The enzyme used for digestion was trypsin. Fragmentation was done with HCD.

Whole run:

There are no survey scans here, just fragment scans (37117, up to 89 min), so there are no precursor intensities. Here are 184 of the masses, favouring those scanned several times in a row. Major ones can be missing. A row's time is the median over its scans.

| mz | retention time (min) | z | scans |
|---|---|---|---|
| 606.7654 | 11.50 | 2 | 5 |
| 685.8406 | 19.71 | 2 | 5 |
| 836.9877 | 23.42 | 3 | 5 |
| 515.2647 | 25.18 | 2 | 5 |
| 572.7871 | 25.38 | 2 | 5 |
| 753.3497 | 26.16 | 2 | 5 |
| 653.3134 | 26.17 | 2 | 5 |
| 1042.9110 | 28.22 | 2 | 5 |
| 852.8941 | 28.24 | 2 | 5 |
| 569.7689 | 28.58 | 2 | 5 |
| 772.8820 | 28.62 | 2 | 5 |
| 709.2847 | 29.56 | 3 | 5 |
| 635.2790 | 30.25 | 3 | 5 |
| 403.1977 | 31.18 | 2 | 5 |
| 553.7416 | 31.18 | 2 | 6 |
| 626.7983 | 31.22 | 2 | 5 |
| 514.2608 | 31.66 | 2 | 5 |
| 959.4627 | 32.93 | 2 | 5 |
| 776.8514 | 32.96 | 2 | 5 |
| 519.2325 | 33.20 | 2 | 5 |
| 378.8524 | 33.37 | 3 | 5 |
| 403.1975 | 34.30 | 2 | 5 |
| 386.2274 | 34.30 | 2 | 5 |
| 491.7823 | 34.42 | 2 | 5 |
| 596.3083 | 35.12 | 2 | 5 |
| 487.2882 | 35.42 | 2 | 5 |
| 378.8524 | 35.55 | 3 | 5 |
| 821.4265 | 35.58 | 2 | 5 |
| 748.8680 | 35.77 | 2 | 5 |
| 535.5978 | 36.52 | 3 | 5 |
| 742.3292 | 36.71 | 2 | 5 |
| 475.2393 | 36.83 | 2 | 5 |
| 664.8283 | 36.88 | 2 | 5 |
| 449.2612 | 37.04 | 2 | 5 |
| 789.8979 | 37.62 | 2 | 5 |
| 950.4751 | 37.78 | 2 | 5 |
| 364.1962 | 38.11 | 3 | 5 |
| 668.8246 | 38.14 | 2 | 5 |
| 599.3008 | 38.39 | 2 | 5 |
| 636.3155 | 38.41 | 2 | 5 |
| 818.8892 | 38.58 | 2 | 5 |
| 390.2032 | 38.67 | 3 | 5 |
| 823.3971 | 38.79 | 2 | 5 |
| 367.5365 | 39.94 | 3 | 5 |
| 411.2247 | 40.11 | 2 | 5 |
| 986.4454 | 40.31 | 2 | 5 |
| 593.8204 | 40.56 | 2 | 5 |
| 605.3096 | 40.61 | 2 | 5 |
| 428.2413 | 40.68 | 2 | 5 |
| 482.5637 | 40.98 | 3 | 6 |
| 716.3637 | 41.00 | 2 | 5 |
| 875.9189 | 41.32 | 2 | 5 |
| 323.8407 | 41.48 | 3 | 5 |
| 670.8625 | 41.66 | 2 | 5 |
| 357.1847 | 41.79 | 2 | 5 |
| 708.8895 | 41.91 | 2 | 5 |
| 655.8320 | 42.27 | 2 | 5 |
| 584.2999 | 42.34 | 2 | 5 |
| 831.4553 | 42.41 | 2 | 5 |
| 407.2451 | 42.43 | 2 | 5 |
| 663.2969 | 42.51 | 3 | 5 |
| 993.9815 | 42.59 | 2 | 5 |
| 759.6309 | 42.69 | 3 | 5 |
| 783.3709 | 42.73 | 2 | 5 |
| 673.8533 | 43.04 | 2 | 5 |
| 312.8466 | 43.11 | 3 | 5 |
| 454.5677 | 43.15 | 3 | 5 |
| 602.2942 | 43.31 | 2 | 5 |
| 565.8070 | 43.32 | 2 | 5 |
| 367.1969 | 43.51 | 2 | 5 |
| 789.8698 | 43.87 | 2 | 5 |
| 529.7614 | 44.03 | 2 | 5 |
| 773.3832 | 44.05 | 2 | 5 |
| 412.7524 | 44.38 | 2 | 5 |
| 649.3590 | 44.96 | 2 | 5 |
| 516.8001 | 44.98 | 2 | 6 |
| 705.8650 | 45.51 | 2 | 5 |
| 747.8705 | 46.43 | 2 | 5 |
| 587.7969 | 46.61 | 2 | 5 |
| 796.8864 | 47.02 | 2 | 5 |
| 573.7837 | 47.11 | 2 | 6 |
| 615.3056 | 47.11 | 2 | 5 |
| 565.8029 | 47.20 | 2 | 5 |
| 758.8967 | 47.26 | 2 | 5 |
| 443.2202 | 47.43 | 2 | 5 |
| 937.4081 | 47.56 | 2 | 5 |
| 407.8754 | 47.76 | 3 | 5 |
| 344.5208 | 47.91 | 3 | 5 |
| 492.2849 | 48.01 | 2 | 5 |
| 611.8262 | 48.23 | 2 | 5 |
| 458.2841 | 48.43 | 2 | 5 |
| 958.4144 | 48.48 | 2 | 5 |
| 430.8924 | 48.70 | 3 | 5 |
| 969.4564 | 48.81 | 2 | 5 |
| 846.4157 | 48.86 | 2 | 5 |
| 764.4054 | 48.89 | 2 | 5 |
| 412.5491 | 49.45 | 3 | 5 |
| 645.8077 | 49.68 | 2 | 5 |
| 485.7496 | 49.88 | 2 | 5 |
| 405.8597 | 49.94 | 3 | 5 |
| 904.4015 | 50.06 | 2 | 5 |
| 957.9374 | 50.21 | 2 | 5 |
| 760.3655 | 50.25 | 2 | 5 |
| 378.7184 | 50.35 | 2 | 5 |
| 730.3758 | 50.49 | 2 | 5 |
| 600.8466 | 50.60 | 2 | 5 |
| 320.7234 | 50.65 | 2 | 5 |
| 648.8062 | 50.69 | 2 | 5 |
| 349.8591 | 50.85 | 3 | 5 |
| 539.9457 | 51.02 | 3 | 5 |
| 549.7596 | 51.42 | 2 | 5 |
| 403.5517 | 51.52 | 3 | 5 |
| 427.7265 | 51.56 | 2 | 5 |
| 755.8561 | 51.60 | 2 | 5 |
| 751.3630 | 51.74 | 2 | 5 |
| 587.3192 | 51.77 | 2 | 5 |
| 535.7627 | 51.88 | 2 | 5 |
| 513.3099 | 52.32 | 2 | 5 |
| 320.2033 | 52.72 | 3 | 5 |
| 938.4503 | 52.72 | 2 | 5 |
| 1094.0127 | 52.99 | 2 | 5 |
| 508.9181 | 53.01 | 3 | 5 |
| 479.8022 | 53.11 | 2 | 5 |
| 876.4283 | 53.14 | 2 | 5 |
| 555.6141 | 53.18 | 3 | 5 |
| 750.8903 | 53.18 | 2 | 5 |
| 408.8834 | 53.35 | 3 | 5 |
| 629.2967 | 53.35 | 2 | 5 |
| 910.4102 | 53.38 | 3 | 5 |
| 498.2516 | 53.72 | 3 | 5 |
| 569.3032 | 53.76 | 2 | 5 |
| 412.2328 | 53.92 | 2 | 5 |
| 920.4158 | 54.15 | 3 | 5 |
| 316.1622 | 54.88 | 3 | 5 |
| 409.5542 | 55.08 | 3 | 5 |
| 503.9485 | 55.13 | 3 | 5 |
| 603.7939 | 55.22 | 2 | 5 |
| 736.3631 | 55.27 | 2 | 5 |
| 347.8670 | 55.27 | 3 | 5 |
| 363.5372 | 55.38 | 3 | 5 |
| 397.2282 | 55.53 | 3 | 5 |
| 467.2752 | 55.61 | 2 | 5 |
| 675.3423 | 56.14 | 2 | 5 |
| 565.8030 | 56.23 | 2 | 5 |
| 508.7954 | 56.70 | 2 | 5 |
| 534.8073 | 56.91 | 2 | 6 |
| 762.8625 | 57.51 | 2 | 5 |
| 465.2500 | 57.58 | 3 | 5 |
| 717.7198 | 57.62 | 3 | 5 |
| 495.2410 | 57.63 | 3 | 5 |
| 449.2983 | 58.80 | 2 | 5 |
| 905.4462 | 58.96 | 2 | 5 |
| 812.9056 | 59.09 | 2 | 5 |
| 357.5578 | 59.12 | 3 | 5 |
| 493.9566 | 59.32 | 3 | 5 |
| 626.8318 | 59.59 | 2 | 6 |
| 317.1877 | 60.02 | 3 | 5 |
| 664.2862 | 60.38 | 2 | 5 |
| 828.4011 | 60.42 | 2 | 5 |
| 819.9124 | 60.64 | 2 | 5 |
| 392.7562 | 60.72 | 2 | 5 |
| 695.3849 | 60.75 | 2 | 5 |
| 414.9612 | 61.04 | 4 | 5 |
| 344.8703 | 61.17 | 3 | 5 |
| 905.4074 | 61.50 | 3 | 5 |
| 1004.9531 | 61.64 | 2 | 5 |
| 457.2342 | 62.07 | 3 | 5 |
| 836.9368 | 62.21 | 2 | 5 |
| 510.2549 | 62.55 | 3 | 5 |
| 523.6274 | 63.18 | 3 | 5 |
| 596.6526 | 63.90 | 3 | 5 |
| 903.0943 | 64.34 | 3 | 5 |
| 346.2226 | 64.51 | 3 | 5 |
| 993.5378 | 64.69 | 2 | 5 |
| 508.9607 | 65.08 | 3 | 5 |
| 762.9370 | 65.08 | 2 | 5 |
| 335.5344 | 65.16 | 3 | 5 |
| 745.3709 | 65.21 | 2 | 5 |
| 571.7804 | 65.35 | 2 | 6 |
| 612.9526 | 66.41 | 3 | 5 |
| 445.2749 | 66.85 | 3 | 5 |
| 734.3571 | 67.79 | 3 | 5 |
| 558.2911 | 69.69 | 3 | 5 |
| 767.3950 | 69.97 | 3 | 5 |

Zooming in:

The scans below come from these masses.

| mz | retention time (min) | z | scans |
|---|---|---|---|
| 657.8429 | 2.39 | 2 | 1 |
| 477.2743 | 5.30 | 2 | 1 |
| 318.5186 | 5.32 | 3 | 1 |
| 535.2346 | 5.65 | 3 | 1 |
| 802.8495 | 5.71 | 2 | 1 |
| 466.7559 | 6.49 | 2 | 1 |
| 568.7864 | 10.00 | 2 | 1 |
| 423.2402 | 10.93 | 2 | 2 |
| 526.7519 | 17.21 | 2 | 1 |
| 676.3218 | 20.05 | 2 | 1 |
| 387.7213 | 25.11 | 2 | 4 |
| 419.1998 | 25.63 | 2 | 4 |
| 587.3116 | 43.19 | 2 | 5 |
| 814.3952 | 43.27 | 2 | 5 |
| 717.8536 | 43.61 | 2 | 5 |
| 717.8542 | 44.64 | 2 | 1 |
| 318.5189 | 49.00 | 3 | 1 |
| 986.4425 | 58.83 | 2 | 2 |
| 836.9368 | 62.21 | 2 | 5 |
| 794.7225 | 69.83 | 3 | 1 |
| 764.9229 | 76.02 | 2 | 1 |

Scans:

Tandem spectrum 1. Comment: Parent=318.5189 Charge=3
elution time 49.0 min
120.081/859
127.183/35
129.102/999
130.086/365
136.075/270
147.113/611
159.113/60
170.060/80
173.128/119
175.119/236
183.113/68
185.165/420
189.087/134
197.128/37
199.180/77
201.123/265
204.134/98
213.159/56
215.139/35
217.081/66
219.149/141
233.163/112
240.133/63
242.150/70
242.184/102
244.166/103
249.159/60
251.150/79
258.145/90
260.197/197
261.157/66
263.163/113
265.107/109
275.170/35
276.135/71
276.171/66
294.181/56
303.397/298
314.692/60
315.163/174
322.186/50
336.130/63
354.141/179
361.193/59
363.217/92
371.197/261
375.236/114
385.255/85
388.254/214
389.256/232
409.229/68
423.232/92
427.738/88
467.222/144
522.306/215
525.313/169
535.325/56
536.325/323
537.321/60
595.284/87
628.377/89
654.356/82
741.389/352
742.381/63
Peak annotations: 147.11 y1; 275.17 y2; 388.25 y3; 525.31 y4; 263.16 y4 2+; 654.36 y5; 741.39 y6; 371.20 y6 2+; 427.74 y7 2+; 213.16 b2; 129.10 y1-H2O; 130.09 y1-NH3; 258.15 y2-NH3; 185.17 a2; 336.13 int. SEH-H2O; 354.14 int. SEH; 467.22 int. ISEH
Best match: VISEHLQK
Est. probability: 0.99

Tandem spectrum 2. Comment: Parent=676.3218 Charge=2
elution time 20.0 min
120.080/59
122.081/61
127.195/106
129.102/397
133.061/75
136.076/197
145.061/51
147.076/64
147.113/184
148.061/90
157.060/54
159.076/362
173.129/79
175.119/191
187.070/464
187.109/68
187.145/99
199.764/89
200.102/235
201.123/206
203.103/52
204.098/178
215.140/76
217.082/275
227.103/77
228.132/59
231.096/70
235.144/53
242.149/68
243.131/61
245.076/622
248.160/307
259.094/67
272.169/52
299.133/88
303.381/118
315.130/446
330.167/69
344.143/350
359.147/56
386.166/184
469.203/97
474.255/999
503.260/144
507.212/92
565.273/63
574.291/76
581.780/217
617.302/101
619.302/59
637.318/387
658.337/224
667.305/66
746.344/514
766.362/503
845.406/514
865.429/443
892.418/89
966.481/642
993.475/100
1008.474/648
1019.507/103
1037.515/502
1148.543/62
Peak annotations: 147.11 y1; 248.16 y2; 474.26 y4; 637.32 y5; 766.36 y6; 865.43 y7; 966.48 y8; 1037.52 y9; 187.07 b2; 315.13 b3; 386.17 b4; 129.10 y1-H2O; 619.30 y5-H2O; 1019.51 y9-H2O; 1148.54 y10-NH3; 469.20 b5-H2O; 159.08 a2; 173.13 int. TV-CO; 200.10 int. AQ; 201.12 int. TV; 203.10 int. ET-CO; 227.10 int. PE; 231.10 int. ET; 330.17 int. TVE; 136.08 Imm-Y
Best match: DAQATVEYPETK
Est. probability: 0.99

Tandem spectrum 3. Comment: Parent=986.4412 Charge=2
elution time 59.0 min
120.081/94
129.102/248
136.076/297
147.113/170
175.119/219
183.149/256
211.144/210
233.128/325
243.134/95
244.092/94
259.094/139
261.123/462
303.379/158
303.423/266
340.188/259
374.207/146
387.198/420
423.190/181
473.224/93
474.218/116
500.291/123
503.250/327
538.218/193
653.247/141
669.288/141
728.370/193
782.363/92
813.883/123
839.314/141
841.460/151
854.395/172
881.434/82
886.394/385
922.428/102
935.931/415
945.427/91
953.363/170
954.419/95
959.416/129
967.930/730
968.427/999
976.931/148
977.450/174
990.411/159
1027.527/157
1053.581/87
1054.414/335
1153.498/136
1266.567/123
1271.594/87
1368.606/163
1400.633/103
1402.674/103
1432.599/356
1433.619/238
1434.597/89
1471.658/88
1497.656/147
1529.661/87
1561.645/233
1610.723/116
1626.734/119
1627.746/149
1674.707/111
Peak annotations: none made
Best match: unassigned

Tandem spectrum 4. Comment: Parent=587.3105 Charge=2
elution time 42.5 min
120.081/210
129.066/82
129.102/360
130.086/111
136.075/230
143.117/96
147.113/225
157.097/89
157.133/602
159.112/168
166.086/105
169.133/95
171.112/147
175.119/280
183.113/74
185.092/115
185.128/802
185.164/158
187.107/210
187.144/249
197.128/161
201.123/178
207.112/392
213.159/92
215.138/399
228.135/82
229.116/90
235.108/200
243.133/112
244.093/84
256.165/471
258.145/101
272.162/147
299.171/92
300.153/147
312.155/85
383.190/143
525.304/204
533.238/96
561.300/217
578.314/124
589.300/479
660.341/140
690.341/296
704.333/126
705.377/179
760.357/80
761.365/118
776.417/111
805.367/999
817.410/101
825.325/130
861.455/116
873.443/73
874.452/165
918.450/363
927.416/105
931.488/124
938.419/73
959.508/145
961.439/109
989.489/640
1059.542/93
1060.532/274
Peak annotations: 175.12 y1; 561.30 y5; 690.34 y6; 805.37 y7; 918.45 y8; 989.49 y9; 1060.53 y10; 185.13 b2; 256.17 b3; 157.13 a2; 258.15 int. SGI; 300.15 int. AID
Best match: LAAIDESGIER
Est. probability: 0.99

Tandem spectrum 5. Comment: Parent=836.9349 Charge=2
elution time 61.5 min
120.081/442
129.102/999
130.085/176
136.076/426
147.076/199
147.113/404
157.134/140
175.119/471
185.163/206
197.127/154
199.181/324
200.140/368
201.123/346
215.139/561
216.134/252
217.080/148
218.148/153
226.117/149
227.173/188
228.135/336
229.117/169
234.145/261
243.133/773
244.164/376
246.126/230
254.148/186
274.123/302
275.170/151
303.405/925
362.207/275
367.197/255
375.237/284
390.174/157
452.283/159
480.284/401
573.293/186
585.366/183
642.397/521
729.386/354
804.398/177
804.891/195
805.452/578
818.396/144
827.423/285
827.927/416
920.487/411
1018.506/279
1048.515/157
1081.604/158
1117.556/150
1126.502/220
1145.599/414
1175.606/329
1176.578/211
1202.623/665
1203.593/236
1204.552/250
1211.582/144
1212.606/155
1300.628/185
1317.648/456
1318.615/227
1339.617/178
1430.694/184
Peak annotations: 147.11 y1; 234.15 y2; 228.14 b2; 129.10 y1-H2O; 130.09 y1-NH3; 216.13 y2-H2O; 200.14 a2; 827.42 parent-H2O 2+; 827.93 parent-NH3 2+
Best match: NIAEELDRTPAEVSK picked at isotope +1
Est. probability: 0.20
Not ruled out: SLPGSPSGSPTSDRKAK picked at isotope +1 (confidence 0.05)
The evidence is split between these peptides.

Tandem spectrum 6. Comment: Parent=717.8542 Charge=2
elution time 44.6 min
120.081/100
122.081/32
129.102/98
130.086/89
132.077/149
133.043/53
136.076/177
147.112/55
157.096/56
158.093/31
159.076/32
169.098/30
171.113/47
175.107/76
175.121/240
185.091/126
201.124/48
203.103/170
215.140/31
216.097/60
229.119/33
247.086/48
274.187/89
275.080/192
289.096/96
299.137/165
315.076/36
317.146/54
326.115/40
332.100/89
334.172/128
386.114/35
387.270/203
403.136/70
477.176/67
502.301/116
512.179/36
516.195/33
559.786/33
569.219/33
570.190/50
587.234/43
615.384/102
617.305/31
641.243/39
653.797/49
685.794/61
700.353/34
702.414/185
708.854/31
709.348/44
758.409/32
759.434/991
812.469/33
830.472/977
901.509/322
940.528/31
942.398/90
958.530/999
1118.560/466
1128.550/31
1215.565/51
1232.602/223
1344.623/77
Peak annotations: 175.12 y1; 274.19 y2; 387.27 y3; 502.30 y4; 615.38 y5; 702.41 y6; 759.43 y7; 830.47 y8; 901.51 y9; 958.53 y10; 1118.56 y11; 559.79 y11 2+; 1232.60 y12; 203.10 b2; 317.15 b3; 477.18 b4; 158.09 y1-NH3; 812.47 y8-H2O; 940.53 y10-H2O; 1215.57 y12-NH3; 185.09 b2-H2O; 299.14 b3-H2O; 175.11 a2; 708.85 parent-H2O 2+; 709.35 parent-NH3 2+; 201.12 int. SI; 216.10 int. TN; 229.12 int. ID; 247.09 int. NC[Carbamidomethyl]-CO; 275.08 int. NC[Carbamidomethyl]; 289.10 int. C[Carbamidomethyl]GA; 332.10 int. NC[Carbamidomethyl]G; 403.14 int. NC[Carbamidomethyl]GA; 133.04 Imm-C(cam)
Best match: TTNC[Carbamidomethyl]GAAGSIDIVR
Est. probability: 0.99

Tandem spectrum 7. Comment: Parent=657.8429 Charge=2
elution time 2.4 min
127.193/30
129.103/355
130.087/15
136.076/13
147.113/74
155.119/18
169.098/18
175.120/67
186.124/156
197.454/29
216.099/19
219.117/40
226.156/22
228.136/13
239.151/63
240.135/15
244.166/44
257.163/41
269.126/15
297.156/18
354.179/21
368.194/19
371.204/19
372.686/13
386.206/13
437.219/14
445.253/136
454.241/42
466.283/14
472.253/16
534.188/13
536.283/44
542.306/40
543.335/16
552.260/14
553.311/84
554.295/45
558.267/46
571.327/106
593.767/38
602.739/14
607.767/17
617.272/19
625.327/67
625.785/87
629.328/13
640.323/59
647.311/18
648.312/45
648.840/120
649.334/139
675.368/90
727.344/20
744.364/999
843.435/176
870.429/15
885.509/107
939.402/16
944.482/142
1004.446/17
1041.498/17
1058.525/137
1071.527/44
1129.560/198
Peak annotations: 175.12 y1; 445.25 y4; 647.31 y6; 744.36 y7; 372.69 y7 2+; 843.44 y8; 944.48 y9; 1058.53 y10; 1129.56 y11; 629.33 y12 2+; 186.12 b2; 257.16 b3; 371.20 b4; 472.25 b5; 870.43 b9; 727.34 y7-NH3; 1041.50 y10-NH3; 169.10 b2-NH3; 239.15 b3-H2O; 240.14 b3-NH3; 354.18 b4-NH3; 454.24 b5-H2O; 553.31 b6-H2O; 554.30 b6-NH3; 648.84 parent-H2O 2+; 649.33 parent-NH3 2+; 216.10 int. NT; 386.21 int. ANTV
Best match: GKANTVPSDAQAR
Est. probability: 0.99

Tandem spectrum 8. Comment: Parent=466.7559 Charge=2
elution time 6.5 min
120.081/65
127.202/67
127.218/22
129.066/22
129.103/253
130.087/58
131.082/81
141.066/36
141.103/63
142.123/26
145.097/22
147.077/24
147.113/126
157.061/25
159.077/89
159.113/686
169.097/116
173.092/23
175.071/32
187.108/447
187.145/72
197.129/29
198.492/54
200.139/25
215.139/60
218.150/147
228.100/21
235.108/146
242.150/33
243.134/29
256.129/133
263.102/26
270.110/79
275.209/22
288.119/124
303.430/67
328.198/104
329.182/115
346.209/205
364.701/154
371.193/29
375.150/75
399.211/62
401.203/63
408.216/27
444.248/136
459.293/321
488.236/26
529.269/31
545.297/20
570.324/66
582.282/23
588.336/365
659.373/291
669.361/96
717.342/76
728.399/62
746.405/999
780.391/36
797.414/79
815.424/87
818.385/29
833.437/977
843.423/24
Peak annotations: 147.11 y1; 218.15 y2; 346.21 y3; 459.29 y4; 588.34 y5; 659.37 y6; 746.41 y7; 833.44 y8; 187.11 b2; 129.10 y1-H2O; 130.09 y1-NH3; 200.14 y2-H2O; 328.20 y3-H2O; 329.18 y3-NH3; 570.32 y5-H2O; 728.40 y7-H2O; 364.70 y7-H2O 2+; 815.42 y8-H2O; 408.22 y8-H2O 2+; 169.10 b2-H2O; 256.13 b3-H2O; 159.11 a2; 131.08 int. SA-CO; 141.07 int. SA-H2O; 147.08 int. SS-CO; 157.06 int. SS-H2O; 159.08 int. SA; 175.07 int. SS; 215.14 int. EI-CO; 242.15 int. IQ; 243.13 int. EI; 270.11 int. SAE-H2O; 288.12 int. SAE; 371.19 int. EIQ; 375.15 int. SSAE; 401.20 int. SAEI
Best match: VSSAEIQAK
Est. probability: 0.99

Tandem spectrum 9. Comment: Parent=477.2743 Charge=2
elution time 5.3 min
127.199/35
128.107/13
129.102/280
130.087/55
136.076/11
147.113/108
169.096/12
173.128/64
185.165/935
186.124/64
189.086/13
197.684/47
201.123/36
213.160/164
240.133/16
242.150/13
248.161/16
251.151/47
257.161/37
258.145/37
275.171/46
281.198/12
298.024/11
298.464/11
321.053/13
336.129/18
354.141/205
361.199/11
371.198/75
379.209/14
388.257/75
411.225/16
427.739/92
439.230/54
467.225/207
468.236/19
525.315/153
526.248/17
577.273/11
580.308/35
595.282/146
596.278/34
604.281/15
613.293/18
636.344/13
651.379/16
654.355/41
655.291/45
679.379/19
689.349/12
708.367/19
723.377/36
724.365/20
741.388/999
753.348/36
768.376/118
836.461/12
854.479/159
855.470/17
The same neutral mass as scan 1, at another charge, but 44 min earlier. Recurring here: scan 1's y1, y2, y3, y4, y5, y6, y6 2+ and y7 2+.
Peak annotations: 147.11 y1; 275.17 y2; 388.26 y3; 525.32 y4; 654.36 y5; 741.39 y6; 371.20 y6 2+; 854.48 y7; 427.74 y7 2+; 213.16 b2; 679.38 b6; 129.10 y1-H2O; 130.09 y1-NH3; 257.16 y2-H2O; 258.15 y2-NH3; 636.34 y5-H2O; 723.38 y6-H2O; 724.37 y6-NH3; 836.46 y7-H2O; 411.23 b4-H2O; 185.17 a2; 651.38 a6; 173.13 int. IS-CO; 201.12 int. IS; 242.15 int. LQ; 251.15 int. HL; 336.13 int. SEH-H2O; 354.14 int. SEH; 379.21 int. HLQ; 467.23 int. ISEH
Best match: VISEHLQK
Est. probability: 0.99

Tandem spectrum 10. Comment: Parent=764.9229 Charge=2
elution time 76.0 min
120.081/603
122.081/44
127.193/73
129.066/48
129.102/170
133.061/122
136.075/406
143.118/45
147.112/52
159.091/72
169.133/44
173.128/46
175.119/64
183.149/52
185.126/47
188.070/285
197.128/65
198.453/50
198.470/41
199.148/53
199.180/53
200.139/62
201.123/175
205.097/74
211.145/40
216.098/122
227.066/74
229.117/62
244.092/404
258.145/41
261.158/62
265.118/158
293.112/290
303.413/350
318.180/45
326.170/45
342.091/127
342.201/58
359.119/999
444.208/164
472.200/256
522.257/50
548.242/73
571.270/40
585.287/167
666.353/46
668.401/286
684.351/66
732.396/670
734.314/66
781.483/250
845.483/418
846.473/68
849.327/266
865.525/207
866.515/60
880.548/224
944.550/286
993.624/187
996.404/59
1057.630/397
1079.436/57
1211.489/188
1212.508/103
Peak annotations: 147.11 y1; 522.26 y4; 732.40 y6; 845.48 y7; 944.55 y8; 1057.63 y9; 244.09 b2; 359.12 b3; 472.20 b4; 585.29 b5; 684.35 b6; 129.10 y1-H2O; 668.40 y6-CH4SO; 781.48 y7-CH4SO; 880.55 y8-CH4SO; 227.07 b2-NH3; 342.09 b3-NH3; 666.35 b6-H2O; 216.10 a2; 444.21 a4; 183.15 int. LP-CO; 201.12 int. DI-CO; 211.15 int. LP; 229.12 int. DI; 326.17 int. PLD; 342.20 int. DIL
Best match: DQDILVLPLDLM[Oxidation]K
Est. probability: 0.99

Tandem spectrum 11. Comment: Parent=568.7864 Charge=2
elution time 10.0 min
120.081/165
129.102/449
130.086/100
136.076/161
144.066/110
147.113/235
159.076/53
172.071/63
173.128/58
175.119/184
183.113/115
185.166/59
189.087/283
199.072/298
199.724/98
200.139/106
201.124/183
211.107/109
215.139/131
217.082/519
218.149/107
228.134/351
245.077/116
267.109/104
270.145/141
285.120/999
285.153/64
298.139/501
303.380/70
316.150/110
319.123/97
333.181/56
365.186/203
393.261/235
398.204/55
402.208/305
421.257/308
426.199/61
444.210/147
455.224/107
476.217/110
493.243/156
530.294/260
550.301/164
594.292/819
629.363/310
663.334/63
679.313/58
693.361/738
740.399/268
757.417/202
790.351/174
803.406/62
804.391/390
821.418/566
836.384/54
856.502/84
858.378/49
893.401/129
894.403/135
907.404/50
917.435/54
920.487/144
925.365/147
Peak annotations: 147.11 y1; 218.15 y2; 365.19 y3; 493.24 y4; 594.29 y5; 693.36 y6; 821.42 y7; 920.49 y8; 217.08 b2; 316.15 b3; 444.21 b4; 129.10 y1-H2O; 130.09 y1-NH3; 200.14 y2-H2O; 201.12 y2-NH3; 476.22 y4-NH3; 530.29 y5-CH4SO; 629.36 y6-CH4SO; 757.42 y7-CH4SO; 803.41 y7-H2O; 804.39 y7-NH3; 402.21 y7-H2O 2+; 199.07 b2-H2O; 298.14 b3-H2O; 426.20 b4-H2O; 189.09 a2; 228.13 int. VQ
Best match: DTVQVTQM[Oxidation]AK
Est. probability: 0.99

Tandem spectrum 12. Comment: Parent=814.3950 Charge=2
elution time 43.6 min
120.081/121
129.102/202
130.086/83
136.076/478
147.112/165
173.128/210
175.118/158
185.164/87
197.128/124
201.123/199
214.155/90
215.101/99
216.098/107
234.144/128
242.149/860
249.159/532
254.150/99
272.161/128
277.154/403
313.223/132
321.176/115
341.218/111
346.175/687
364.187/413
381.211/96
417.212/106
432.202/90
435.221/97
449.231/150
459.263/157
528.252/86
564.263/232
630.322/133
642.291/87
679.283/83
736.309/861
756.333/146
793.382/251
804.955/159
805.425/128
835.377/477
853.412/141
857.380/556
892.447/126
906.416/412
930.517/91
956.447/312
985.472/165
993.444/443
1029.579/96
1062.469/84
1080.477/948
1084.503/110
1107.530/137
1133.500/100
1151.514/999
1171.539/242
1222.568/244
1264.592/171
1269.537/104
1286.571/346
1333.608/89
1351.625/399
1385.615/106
Peak annotations: 147.11 y1; 234.14 y2; 321.18 y3; 449.23 y4; 564.26 y5; 679.28 y6; 736.31 y7; 835.38 y8; 906.42 y9; 993.44 y10; 1080.48 y11; 1151.51 y12; 1264.59 y13; 1351.63 y14; 277.15 b2; 364.19 b3; 129.10 y1-H2O; 130.09 y1-NH3; 1062.47 y11-H2O; 1133.50 y12-H2O; 1333.61 y14-H2O; 346.18 b3-H2O; 459.26 b4-H2O; 249.16 a2; 173.13 int. SI-CO; 201.12 int. SI; 216.10 int. QS; 254.15 int. SIA-H2O; 272.16 int. SIA; 435.22 int. YSIA; 136.08 Imm-Y
Best match: LYSIASSAVGDDQSSK
Est. probability: 0.99

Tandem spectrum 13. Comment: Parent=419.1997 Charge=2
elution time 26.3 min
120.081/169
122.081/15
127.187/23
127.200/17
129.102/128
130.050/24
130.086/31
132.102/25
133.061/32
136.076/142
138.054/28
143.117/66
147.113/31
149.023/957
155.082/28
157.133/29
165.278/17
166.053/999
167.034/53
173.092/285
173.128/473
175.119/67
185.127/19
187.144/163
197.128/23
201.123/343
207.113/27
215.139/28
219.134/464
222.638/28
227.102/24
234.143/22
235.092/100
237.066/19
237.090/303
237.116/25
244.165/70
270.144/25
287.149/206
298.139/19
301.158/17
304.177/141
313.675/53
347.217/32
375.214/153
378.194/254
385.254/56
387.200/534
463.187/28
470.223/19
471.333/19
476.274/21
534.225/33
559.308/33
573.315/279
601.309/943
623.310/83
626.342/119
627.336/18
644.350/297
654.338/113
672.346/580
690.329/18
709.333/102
Peak annotations: 166.05 y1; 237.09 y2; 463.19 y4; 534.23 y5; 690.33 y6; 304.18 b2; 375.21 b3; 601.31 b5; 301.16 b5 2+; 672.35 b6; 173.09 y2-CH4SO; 470.22 y5-CH4SO; 287.15 b2-NH3; 654.34 b6-H2O; 347.22 a3; 573.32 a5; 644.35 a6; 387.20 parent-CH4SO 2+; 298.14 int. APE; 120.08 Imm-F
Best match: FRAPEAM[Oxidation]
Est. probability: 0.98

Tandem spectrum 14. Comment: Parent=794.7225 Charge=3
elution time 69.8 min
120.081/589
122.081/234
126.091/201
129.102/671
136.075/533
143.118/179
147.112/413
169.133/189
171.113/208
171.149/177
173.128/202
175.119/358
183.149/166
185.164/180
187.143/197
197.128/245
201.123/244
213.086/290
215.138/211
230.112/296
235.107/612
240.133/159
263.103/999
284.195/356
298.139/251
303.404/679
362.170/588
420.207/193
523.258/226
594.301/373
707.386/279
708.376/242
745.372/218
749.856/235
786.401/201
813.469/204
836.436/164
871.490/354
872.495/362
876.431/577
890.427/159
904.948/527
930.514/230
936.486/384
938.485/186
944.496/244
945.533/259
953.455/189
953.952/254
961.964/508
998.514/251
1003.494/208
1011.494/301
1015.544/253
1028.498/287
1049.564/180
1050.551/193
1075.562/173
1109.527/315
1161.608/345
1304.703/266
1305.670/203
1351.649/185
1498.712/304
Peak annotations: 175.12 y1; 523.26 y4; 594.30 y5; 707.39 y6; 936.49 y8; 1049.56 y9; 136.08 Imm-Y
Best match: IC[Carbamidomethyl]SQVDDVDEGLLTQLAYNAR picked at isotope +2
Est. probability: 0.90

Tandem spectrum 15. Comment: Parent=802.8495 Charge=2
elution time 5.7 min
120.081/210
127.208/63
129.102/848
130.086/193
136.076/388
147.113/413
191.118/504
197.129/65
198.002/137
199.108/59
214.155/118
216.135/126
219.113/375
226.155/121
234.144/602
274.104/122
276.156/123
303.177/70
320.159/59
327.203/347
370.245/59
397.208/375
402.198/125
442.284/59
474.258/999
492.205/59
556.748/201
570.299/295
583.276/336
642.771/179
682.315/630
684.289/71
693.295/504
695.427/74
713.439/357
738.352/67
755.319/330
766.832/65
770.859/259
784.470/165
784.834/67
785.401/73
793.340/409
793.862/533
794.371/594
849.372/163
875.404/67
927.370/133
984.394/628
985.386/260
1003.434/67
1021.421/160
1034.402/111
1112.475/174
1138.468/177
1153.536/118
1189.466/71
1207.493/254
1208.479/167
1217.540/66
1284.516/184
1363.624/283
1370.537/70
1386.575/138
Peak annotations: 147.11 y1; 234.14 y2; 397.21 y3; 583.28 y5; 755.32 y7; 927.37 y9; 984.39 y10; 1112.48 y11; 556.75 y11 2+; 1284.52 y13; 642.77 y13 2+; 693.30 y14 2+; 766.83 y15 2+; 219.11 b2; 320.16 b3; 492.21 b5; 849.37 b9; 1021.42 b11; 1207.49 b13; 1370.54 b14; 129.10 y1-H2O; 130.09 y1-NH3; 216.14 y2-H2O; 684.29 y14-H2O 2+; 1189.47 b13-H2O; 191.12 a2; 793.34 parent-H2O 2+; 274.10 int. TGD; 402.20 int. TGDK; 120.08 Imm-F; 136.08 Imm-Y
Best match: AFTGDKGGDGDGEYSK picked at isotope +1
Est. probability: 0.99

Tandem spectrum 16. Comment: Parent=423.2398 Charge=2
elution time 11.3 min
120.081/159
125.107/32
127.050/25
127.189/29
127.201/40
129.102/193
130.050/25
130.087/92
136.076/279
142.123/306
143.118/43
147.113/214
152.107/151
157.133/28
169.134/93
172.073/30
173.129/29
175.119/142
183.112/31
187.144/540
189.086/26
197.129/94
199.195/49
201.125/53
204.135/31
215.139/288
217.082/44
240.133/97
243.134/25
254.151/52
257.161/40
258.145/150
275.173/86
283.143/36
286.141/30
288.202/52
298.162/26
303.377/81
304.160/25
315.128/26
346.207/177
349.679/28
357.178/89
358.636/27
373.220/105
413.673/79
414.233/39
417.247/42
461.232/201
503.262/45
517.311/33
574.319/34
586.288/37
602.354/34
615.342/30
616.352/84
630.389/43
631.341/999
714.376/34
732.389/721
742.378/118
Peak annotations: 147.11 y1; 275.17 y2; 346.21 y3; 461.23 y4; 574.32 y5; 631.34 y6; 732.39 y7; 215.14 b2; 129.10 y1-H2O; 130.09 y1-NH3; 257.16 y2-H2O; 258.15 y2-NH3; 714.38 y7-H2O; 197.13 b2-H2O; 254.15 b3-H2O; 187.14 a2; 414.23 parent-H2O 2+; 286.14 int. GLD; 315.13 int. DAQ; 357.18 int. GLDA
Best match: LTGLDAQK
Est. probability: 0.99

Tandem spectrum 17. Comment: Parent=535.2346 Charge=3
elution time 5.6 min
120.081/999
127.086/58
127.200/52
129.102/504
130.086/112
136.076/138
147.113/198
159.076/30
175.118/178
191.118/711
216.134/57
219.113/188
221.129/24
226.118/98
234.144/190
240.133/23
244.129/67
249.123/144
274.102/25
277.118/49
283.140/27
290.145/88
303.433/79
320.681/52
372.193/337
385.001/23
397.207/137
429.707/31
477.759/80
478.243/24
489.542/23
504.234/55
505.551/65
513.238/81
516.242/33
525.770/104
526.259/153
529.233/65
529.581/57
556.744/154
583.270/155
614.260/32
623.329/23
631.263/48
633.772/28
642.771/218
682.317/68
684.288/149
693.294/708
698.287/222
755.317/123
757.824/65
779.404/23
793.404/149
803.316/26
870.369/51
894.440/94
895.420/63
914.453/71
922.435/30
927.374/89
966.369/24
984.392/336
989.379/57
Peak annotations: 147.11 y1; 234.14 y2; 397.21 y3; 583.27 y5; 755.32 y7; 927.37 y9; 984.39 y10; 556.74 y11 2+; 614.26 y12 2+; 642.77 y13 2+; 693.29 y14 2+; 219.11 b2; 129.10 y1-H2O; 130.09 y1-NH3; 216.13 y2-H2O; 966.37 y10-H2O; 633.77 y13-H2O 2+; 684.29 y14-H2O 2+; 757.82 y15-H2O 2+; 191.12 a2; 529.23 parent-H2O 3+; 159.08 int. TG; 221.13 int. FT-CO; 244.13 int. DK; 249.12 int. FT; 274.10 int. TGD; 120.08 Imm-F; 136.08 Imm-Y
Best match: AFTGDKGGDGDGEYSK
Est. probability: 0.99

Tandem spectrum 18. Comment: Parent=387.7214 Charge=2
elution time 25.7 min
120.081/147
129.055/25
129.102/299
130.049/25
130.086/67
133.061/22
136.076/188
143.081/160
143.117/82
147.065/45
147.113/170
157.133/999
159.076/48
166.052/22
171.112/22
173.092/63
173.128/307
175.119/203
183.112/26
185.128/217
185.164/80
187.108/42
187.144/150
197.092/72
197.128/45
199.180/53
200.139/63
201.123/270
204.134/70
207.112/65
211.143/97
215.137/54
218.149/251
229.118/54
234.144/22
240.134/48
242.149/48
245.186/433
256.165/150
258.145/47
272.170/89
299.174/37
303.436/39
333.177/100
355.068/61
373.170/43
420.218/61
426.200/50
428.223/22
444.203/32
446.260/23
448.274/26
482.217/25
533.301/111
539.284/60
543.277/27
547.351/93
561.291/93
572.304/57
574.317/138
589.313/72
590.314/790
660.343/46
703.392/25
Peak annotations: 147.11 y1; 218.15 y2; 333.18 y3; 446.26 y4; 590.31 y6; 703.39 y7; 185.13 b2; 242.15 b3; 129.10 y1-H2O; 130.09 y1-NH3; 200.14 y2-H2O; 201.12 y2-NH3; 258.15 y5-H2O 2+; 572.30 y6-H2O; 539.28 b6-H2O; 157.13 a2; 143.12 int. IG-CO; 171.11 int. IG; 229.12 int. ID; 373.17 int. GSID
Best match: AIGSIDAK
Est. probability: 0.99

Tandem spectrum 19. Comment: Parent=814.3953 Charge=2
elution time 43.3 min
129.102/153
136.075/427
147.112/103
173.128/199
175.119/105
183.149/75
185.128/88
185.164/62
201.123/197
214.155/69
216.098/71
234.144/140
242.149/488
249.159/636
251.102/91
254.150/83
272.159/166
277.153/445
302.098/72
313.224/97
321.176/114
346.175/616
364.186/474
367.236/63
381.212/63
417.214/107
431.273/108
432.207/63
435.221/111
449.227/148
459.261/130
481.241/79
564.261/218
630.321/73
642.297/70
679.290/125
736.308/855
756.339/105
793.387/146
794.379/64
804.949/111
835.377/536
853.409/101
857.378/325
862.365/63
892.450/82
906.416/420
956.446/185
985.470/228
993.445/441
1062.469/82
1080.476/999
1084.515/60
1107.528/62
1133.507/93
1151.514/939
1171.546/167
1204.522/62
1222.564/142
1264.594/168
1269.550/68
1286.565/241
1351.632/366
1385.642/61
Same precursor as scan 12 and at about the same time. Recurring here: that scan's y7, y8, y9, y10, y11, y12, y13 and y14.
Peak annotations: 147.11 y1; 234.14 y2; 321.18 y3; 564.26 y5; 679.29 y6; 736.31 y7; 835.38 y8; 906.42 y9; 993.45 y10; 1080.48 y11; 1151.51 y12; 1264.59 y13; 1351.63 y14; 277.15 b2; 364.19 b3; 129.10 y1-H2O; 432.21 y4-NH3; 1062.47 y11-H2O; 1133.51 y12-H2O; 346.18 b3-H2O; 459.26 b4-H2O; 249.16 a2; 173.13 int. SI-CO; 185.13 int. IA; 201.12 int. SI; 216.10 int. QS; 251.10 int. YS; 254.15 int. SIA-H2O; 272.16 int. SIA; 435.22 int. YSIA; 136.08 Imm-Y
Best match: LYSIASSAVGDDQSSK
Est. probability: 0.99

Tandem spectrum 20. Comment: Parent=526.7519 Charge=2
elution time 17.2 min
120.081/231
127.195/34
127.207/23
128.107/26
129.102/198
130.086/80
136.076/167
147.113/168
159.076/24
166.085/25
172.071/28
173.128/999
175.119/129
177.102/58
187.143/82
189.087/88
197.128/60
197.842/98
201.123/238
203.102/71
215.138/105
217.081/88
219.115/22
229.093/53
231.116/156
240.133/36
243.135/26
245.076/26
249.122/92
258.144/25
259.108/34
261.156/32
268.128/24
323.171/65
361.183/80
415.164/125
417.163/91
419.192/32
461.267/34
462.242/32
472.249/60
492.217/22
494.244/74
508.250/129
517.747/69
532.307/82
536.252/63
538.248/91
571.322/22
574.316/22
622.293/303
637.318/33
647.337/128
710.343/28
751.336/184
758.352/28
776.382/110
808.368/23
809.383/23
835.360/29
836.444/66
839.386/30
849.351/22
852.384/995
Peak annotations: 175.12 y1; 361.18 y3; 508.25 y4; 622.29 y5; 751.34 y6; 852.38 y7; 201.12 b2; 835.36 y7-NH3; 173.13 a2; 517.75 parent-H2O 2+; 187.14 int. IT-CO; 197.13 int. IT-H2O; 215.14 int. IT; 120.08 Imm-F
Best match: SITENFGER
Est. probability: 0.90

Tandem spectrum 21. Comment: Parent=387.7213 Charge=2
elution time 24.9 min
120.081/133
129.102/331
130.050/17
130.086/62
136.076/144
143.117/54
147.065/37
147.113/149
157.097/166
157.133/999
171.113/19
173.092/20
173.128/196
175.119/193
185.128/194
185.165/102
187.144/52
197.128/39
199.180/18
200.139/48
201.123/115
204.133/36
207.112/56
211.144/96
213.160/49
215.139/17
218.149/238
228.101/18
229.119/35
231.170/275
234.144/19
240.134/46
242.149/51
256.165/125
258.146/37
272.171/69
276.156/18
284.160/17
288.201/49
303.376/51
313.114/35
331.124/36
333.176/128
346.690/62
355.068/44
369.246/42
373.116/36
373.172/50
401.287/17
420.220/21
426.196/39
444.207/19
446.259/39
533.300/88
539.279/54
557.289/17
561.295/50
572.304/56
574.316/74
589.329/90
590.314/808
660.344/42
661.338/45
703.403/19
The same precursor as scan 18. The peaks in common include that scan's b2, b3, y1, y2, y3, y4, y6 and y7.
Peak annotations: 147.11 y1; 218.15 y2; 333.18 y3; 446.26 y4; 590.31 y6; 703.40 y7; 185.13 b2; 242.15 b3; 557.29 b6; 129.10 y1-H2O; 130.09 y1-NH3; 200.14 y2-H2O; 201.12 y2-NH3; 258.15 y5-H2O 2+; 572.30 y6-H2O; 539.28 b6-H2O; 157.13 a2; 143.12 int. IG-CO; 171.11 int. IG; 229.12 int. ID; 373.17 int. GSID
Best match: AIGSIDAK
Est. probability: 0.99

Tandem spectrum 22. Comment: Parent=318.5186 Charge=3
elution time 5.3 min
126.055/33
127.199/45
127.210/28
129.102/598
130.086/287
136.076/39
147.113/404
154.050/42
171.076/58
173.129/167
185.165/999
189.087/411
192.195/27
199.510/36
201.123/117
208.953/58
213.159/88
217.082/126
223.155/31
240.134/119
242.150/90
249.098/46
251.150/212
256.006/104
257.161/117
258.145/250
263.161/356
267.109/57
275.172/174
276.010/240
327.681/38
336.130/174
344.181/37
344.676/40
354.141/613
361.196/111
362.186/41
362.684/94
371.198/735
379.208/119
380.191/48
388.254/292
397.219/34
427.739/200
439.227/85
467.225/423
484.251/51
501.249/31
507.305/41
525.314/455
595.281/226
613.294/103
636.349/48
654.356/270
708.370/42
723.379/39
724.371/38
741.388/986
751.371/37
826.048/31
Same neutral mass as scan 9, at another charge and at about the same time. Shared peaks include scan 9's y1, y2, y3, y4, y5, y6, y6 2+ and y7 2+.
Peak annotations: 147.11 y1; 275.17 y2; 388.25 y3; 525.31 y4; 263.16 y4 2+; 654.36 y5; 327.68 y5 2+; 741.39 y6; 371.20 y6 2+; 427.74 y7 2+; 213.16 b2; 129.10 y1-H2O; 130.09 y1-NH3; 257.16 y2-H2O; 258.15 y2-NH3; 507.31 y4-H2O; 636.35 y5-H2O; 723.38 y6-H2O; 362.68 y6-NH3 2+; 185.17 a2; 173.13 int. IS-CO; 189.09 int. SE-CO; 201.12 int. IS; 217.08 int. SE; 223.16 int. HL-CO; 242.15 int. LQ; 249.10 int. EH-H2O; 251.15 int. HL; 267.11 int. EH; 336.13 int. SEH-H2O; 354.14 int. SEH; 379.21 int. HLQ; 380.19 int. EHL; 467.23 int. ISEH
Best match: VISEHLQK
Est. probability: 0.99

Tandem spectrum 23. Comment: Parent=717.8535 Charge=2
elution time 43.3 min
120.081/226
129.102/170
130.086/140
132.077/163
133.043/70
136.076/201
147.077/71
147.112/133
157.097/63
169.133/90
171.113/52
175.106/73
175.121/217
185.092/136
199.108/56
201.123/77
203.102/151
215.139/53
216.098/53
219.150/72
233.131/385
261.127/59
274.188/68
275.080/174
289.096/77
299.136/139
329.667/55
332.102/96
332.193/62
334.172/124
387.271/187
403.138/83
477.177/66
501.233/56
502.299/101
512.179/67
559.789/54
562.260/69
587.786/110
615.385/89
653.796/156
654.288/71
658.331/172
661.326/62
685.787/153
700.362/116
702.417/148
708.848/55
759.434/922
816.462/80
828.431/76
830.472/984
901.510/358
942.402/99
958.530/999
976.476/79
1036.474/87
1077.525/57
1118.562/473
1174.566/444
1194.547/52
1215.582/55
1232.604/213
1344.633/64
Same precursor as scan 6. The peaks in common include that scan's y6, y7, y8, y9, y10, y11, y11 2+ and y12.
Peak annotations: 175.12 y1; 274.19 y2; 387.27 y3; 502.30 y4; 615.39 y5; 702.42 y6; 759.43 y7; 830.47 y8; 901.51 y9; 958.53 y10; 1118.56 y11; 559.79 y11 2+; 1232.60 y12; 203.10 b2; 477.18 b4; 1215.58 y12-NH3; 658.33 y13-H2O 2+; 185.09 b2-H2O; 299.14 b3-H2O; 175.11 a2; 708.85 parent-H2O 2+; 201.12 int. SI; 216.10 int. TN; 275.08 int. NC[Carbamidomethyl]; 289.10 int. C[Carbamidomethyl]GA; 332.10 int. NC[Carbamidomethyl]G; 403.14 int. NC[Carbamidomethyl]GA; 133.04 Imm-C(cam)
Best match: TTNC[Carbamidomethyl]GAAGSIDIVR
Est. probability: 0.99

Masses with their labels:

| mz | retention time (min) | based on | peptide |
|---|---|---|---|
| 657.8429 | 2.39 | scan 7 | GKANTVPSDAQAR |
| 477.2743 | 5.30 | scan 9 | VISEHLQK |
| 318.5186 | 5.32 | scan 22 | VISEHLQK |
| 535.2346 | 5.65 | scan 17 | AFTGDKGGDGDGEYSK |
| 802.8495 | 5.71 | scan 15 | AFTGDKGGDGDGEYSK picked at isotope +1 |
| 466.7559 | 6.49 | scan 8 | VSSAEIQAK |
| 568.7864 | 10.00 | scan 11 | DTVQVTQM[Oxidation]AK |
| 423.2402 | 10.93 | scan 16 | LTGLDAQK |
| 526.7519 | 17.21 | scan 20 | SITENFGER |
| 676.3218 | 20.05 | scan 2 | DAQATVEYPETK |
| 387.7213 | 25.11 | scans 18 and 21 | AIGSIDAK |
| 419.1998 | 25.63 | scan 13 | FRAPEAM[Oxidation] |
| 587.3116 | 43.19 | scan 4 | LAAIDESGIER |
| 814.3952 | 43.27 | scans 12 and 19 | LYSIASSAVGDDQSSK |
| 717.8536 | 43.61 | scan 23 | TTNC[Carbamidomethyl]GAAGSIDIVR |
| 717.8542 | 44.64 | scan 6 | TTNC[Carbamidomethyl]GAAGSIDIVR |
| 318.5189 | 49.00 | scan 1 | VISEHLQK |
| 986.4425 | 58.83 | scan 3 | unlabelled |
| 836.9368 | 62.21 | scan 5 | NIAEELDRTPAEVSK picked at isotope +1 (only a guess) |
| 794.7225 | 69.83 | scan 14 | IC[Carbamidomethyl]SQVDDVDEGLLTQLAYNAR picked at isotope +2 |
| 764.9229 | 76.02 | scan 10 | DQDILVLPLDLM[Oxidation]K |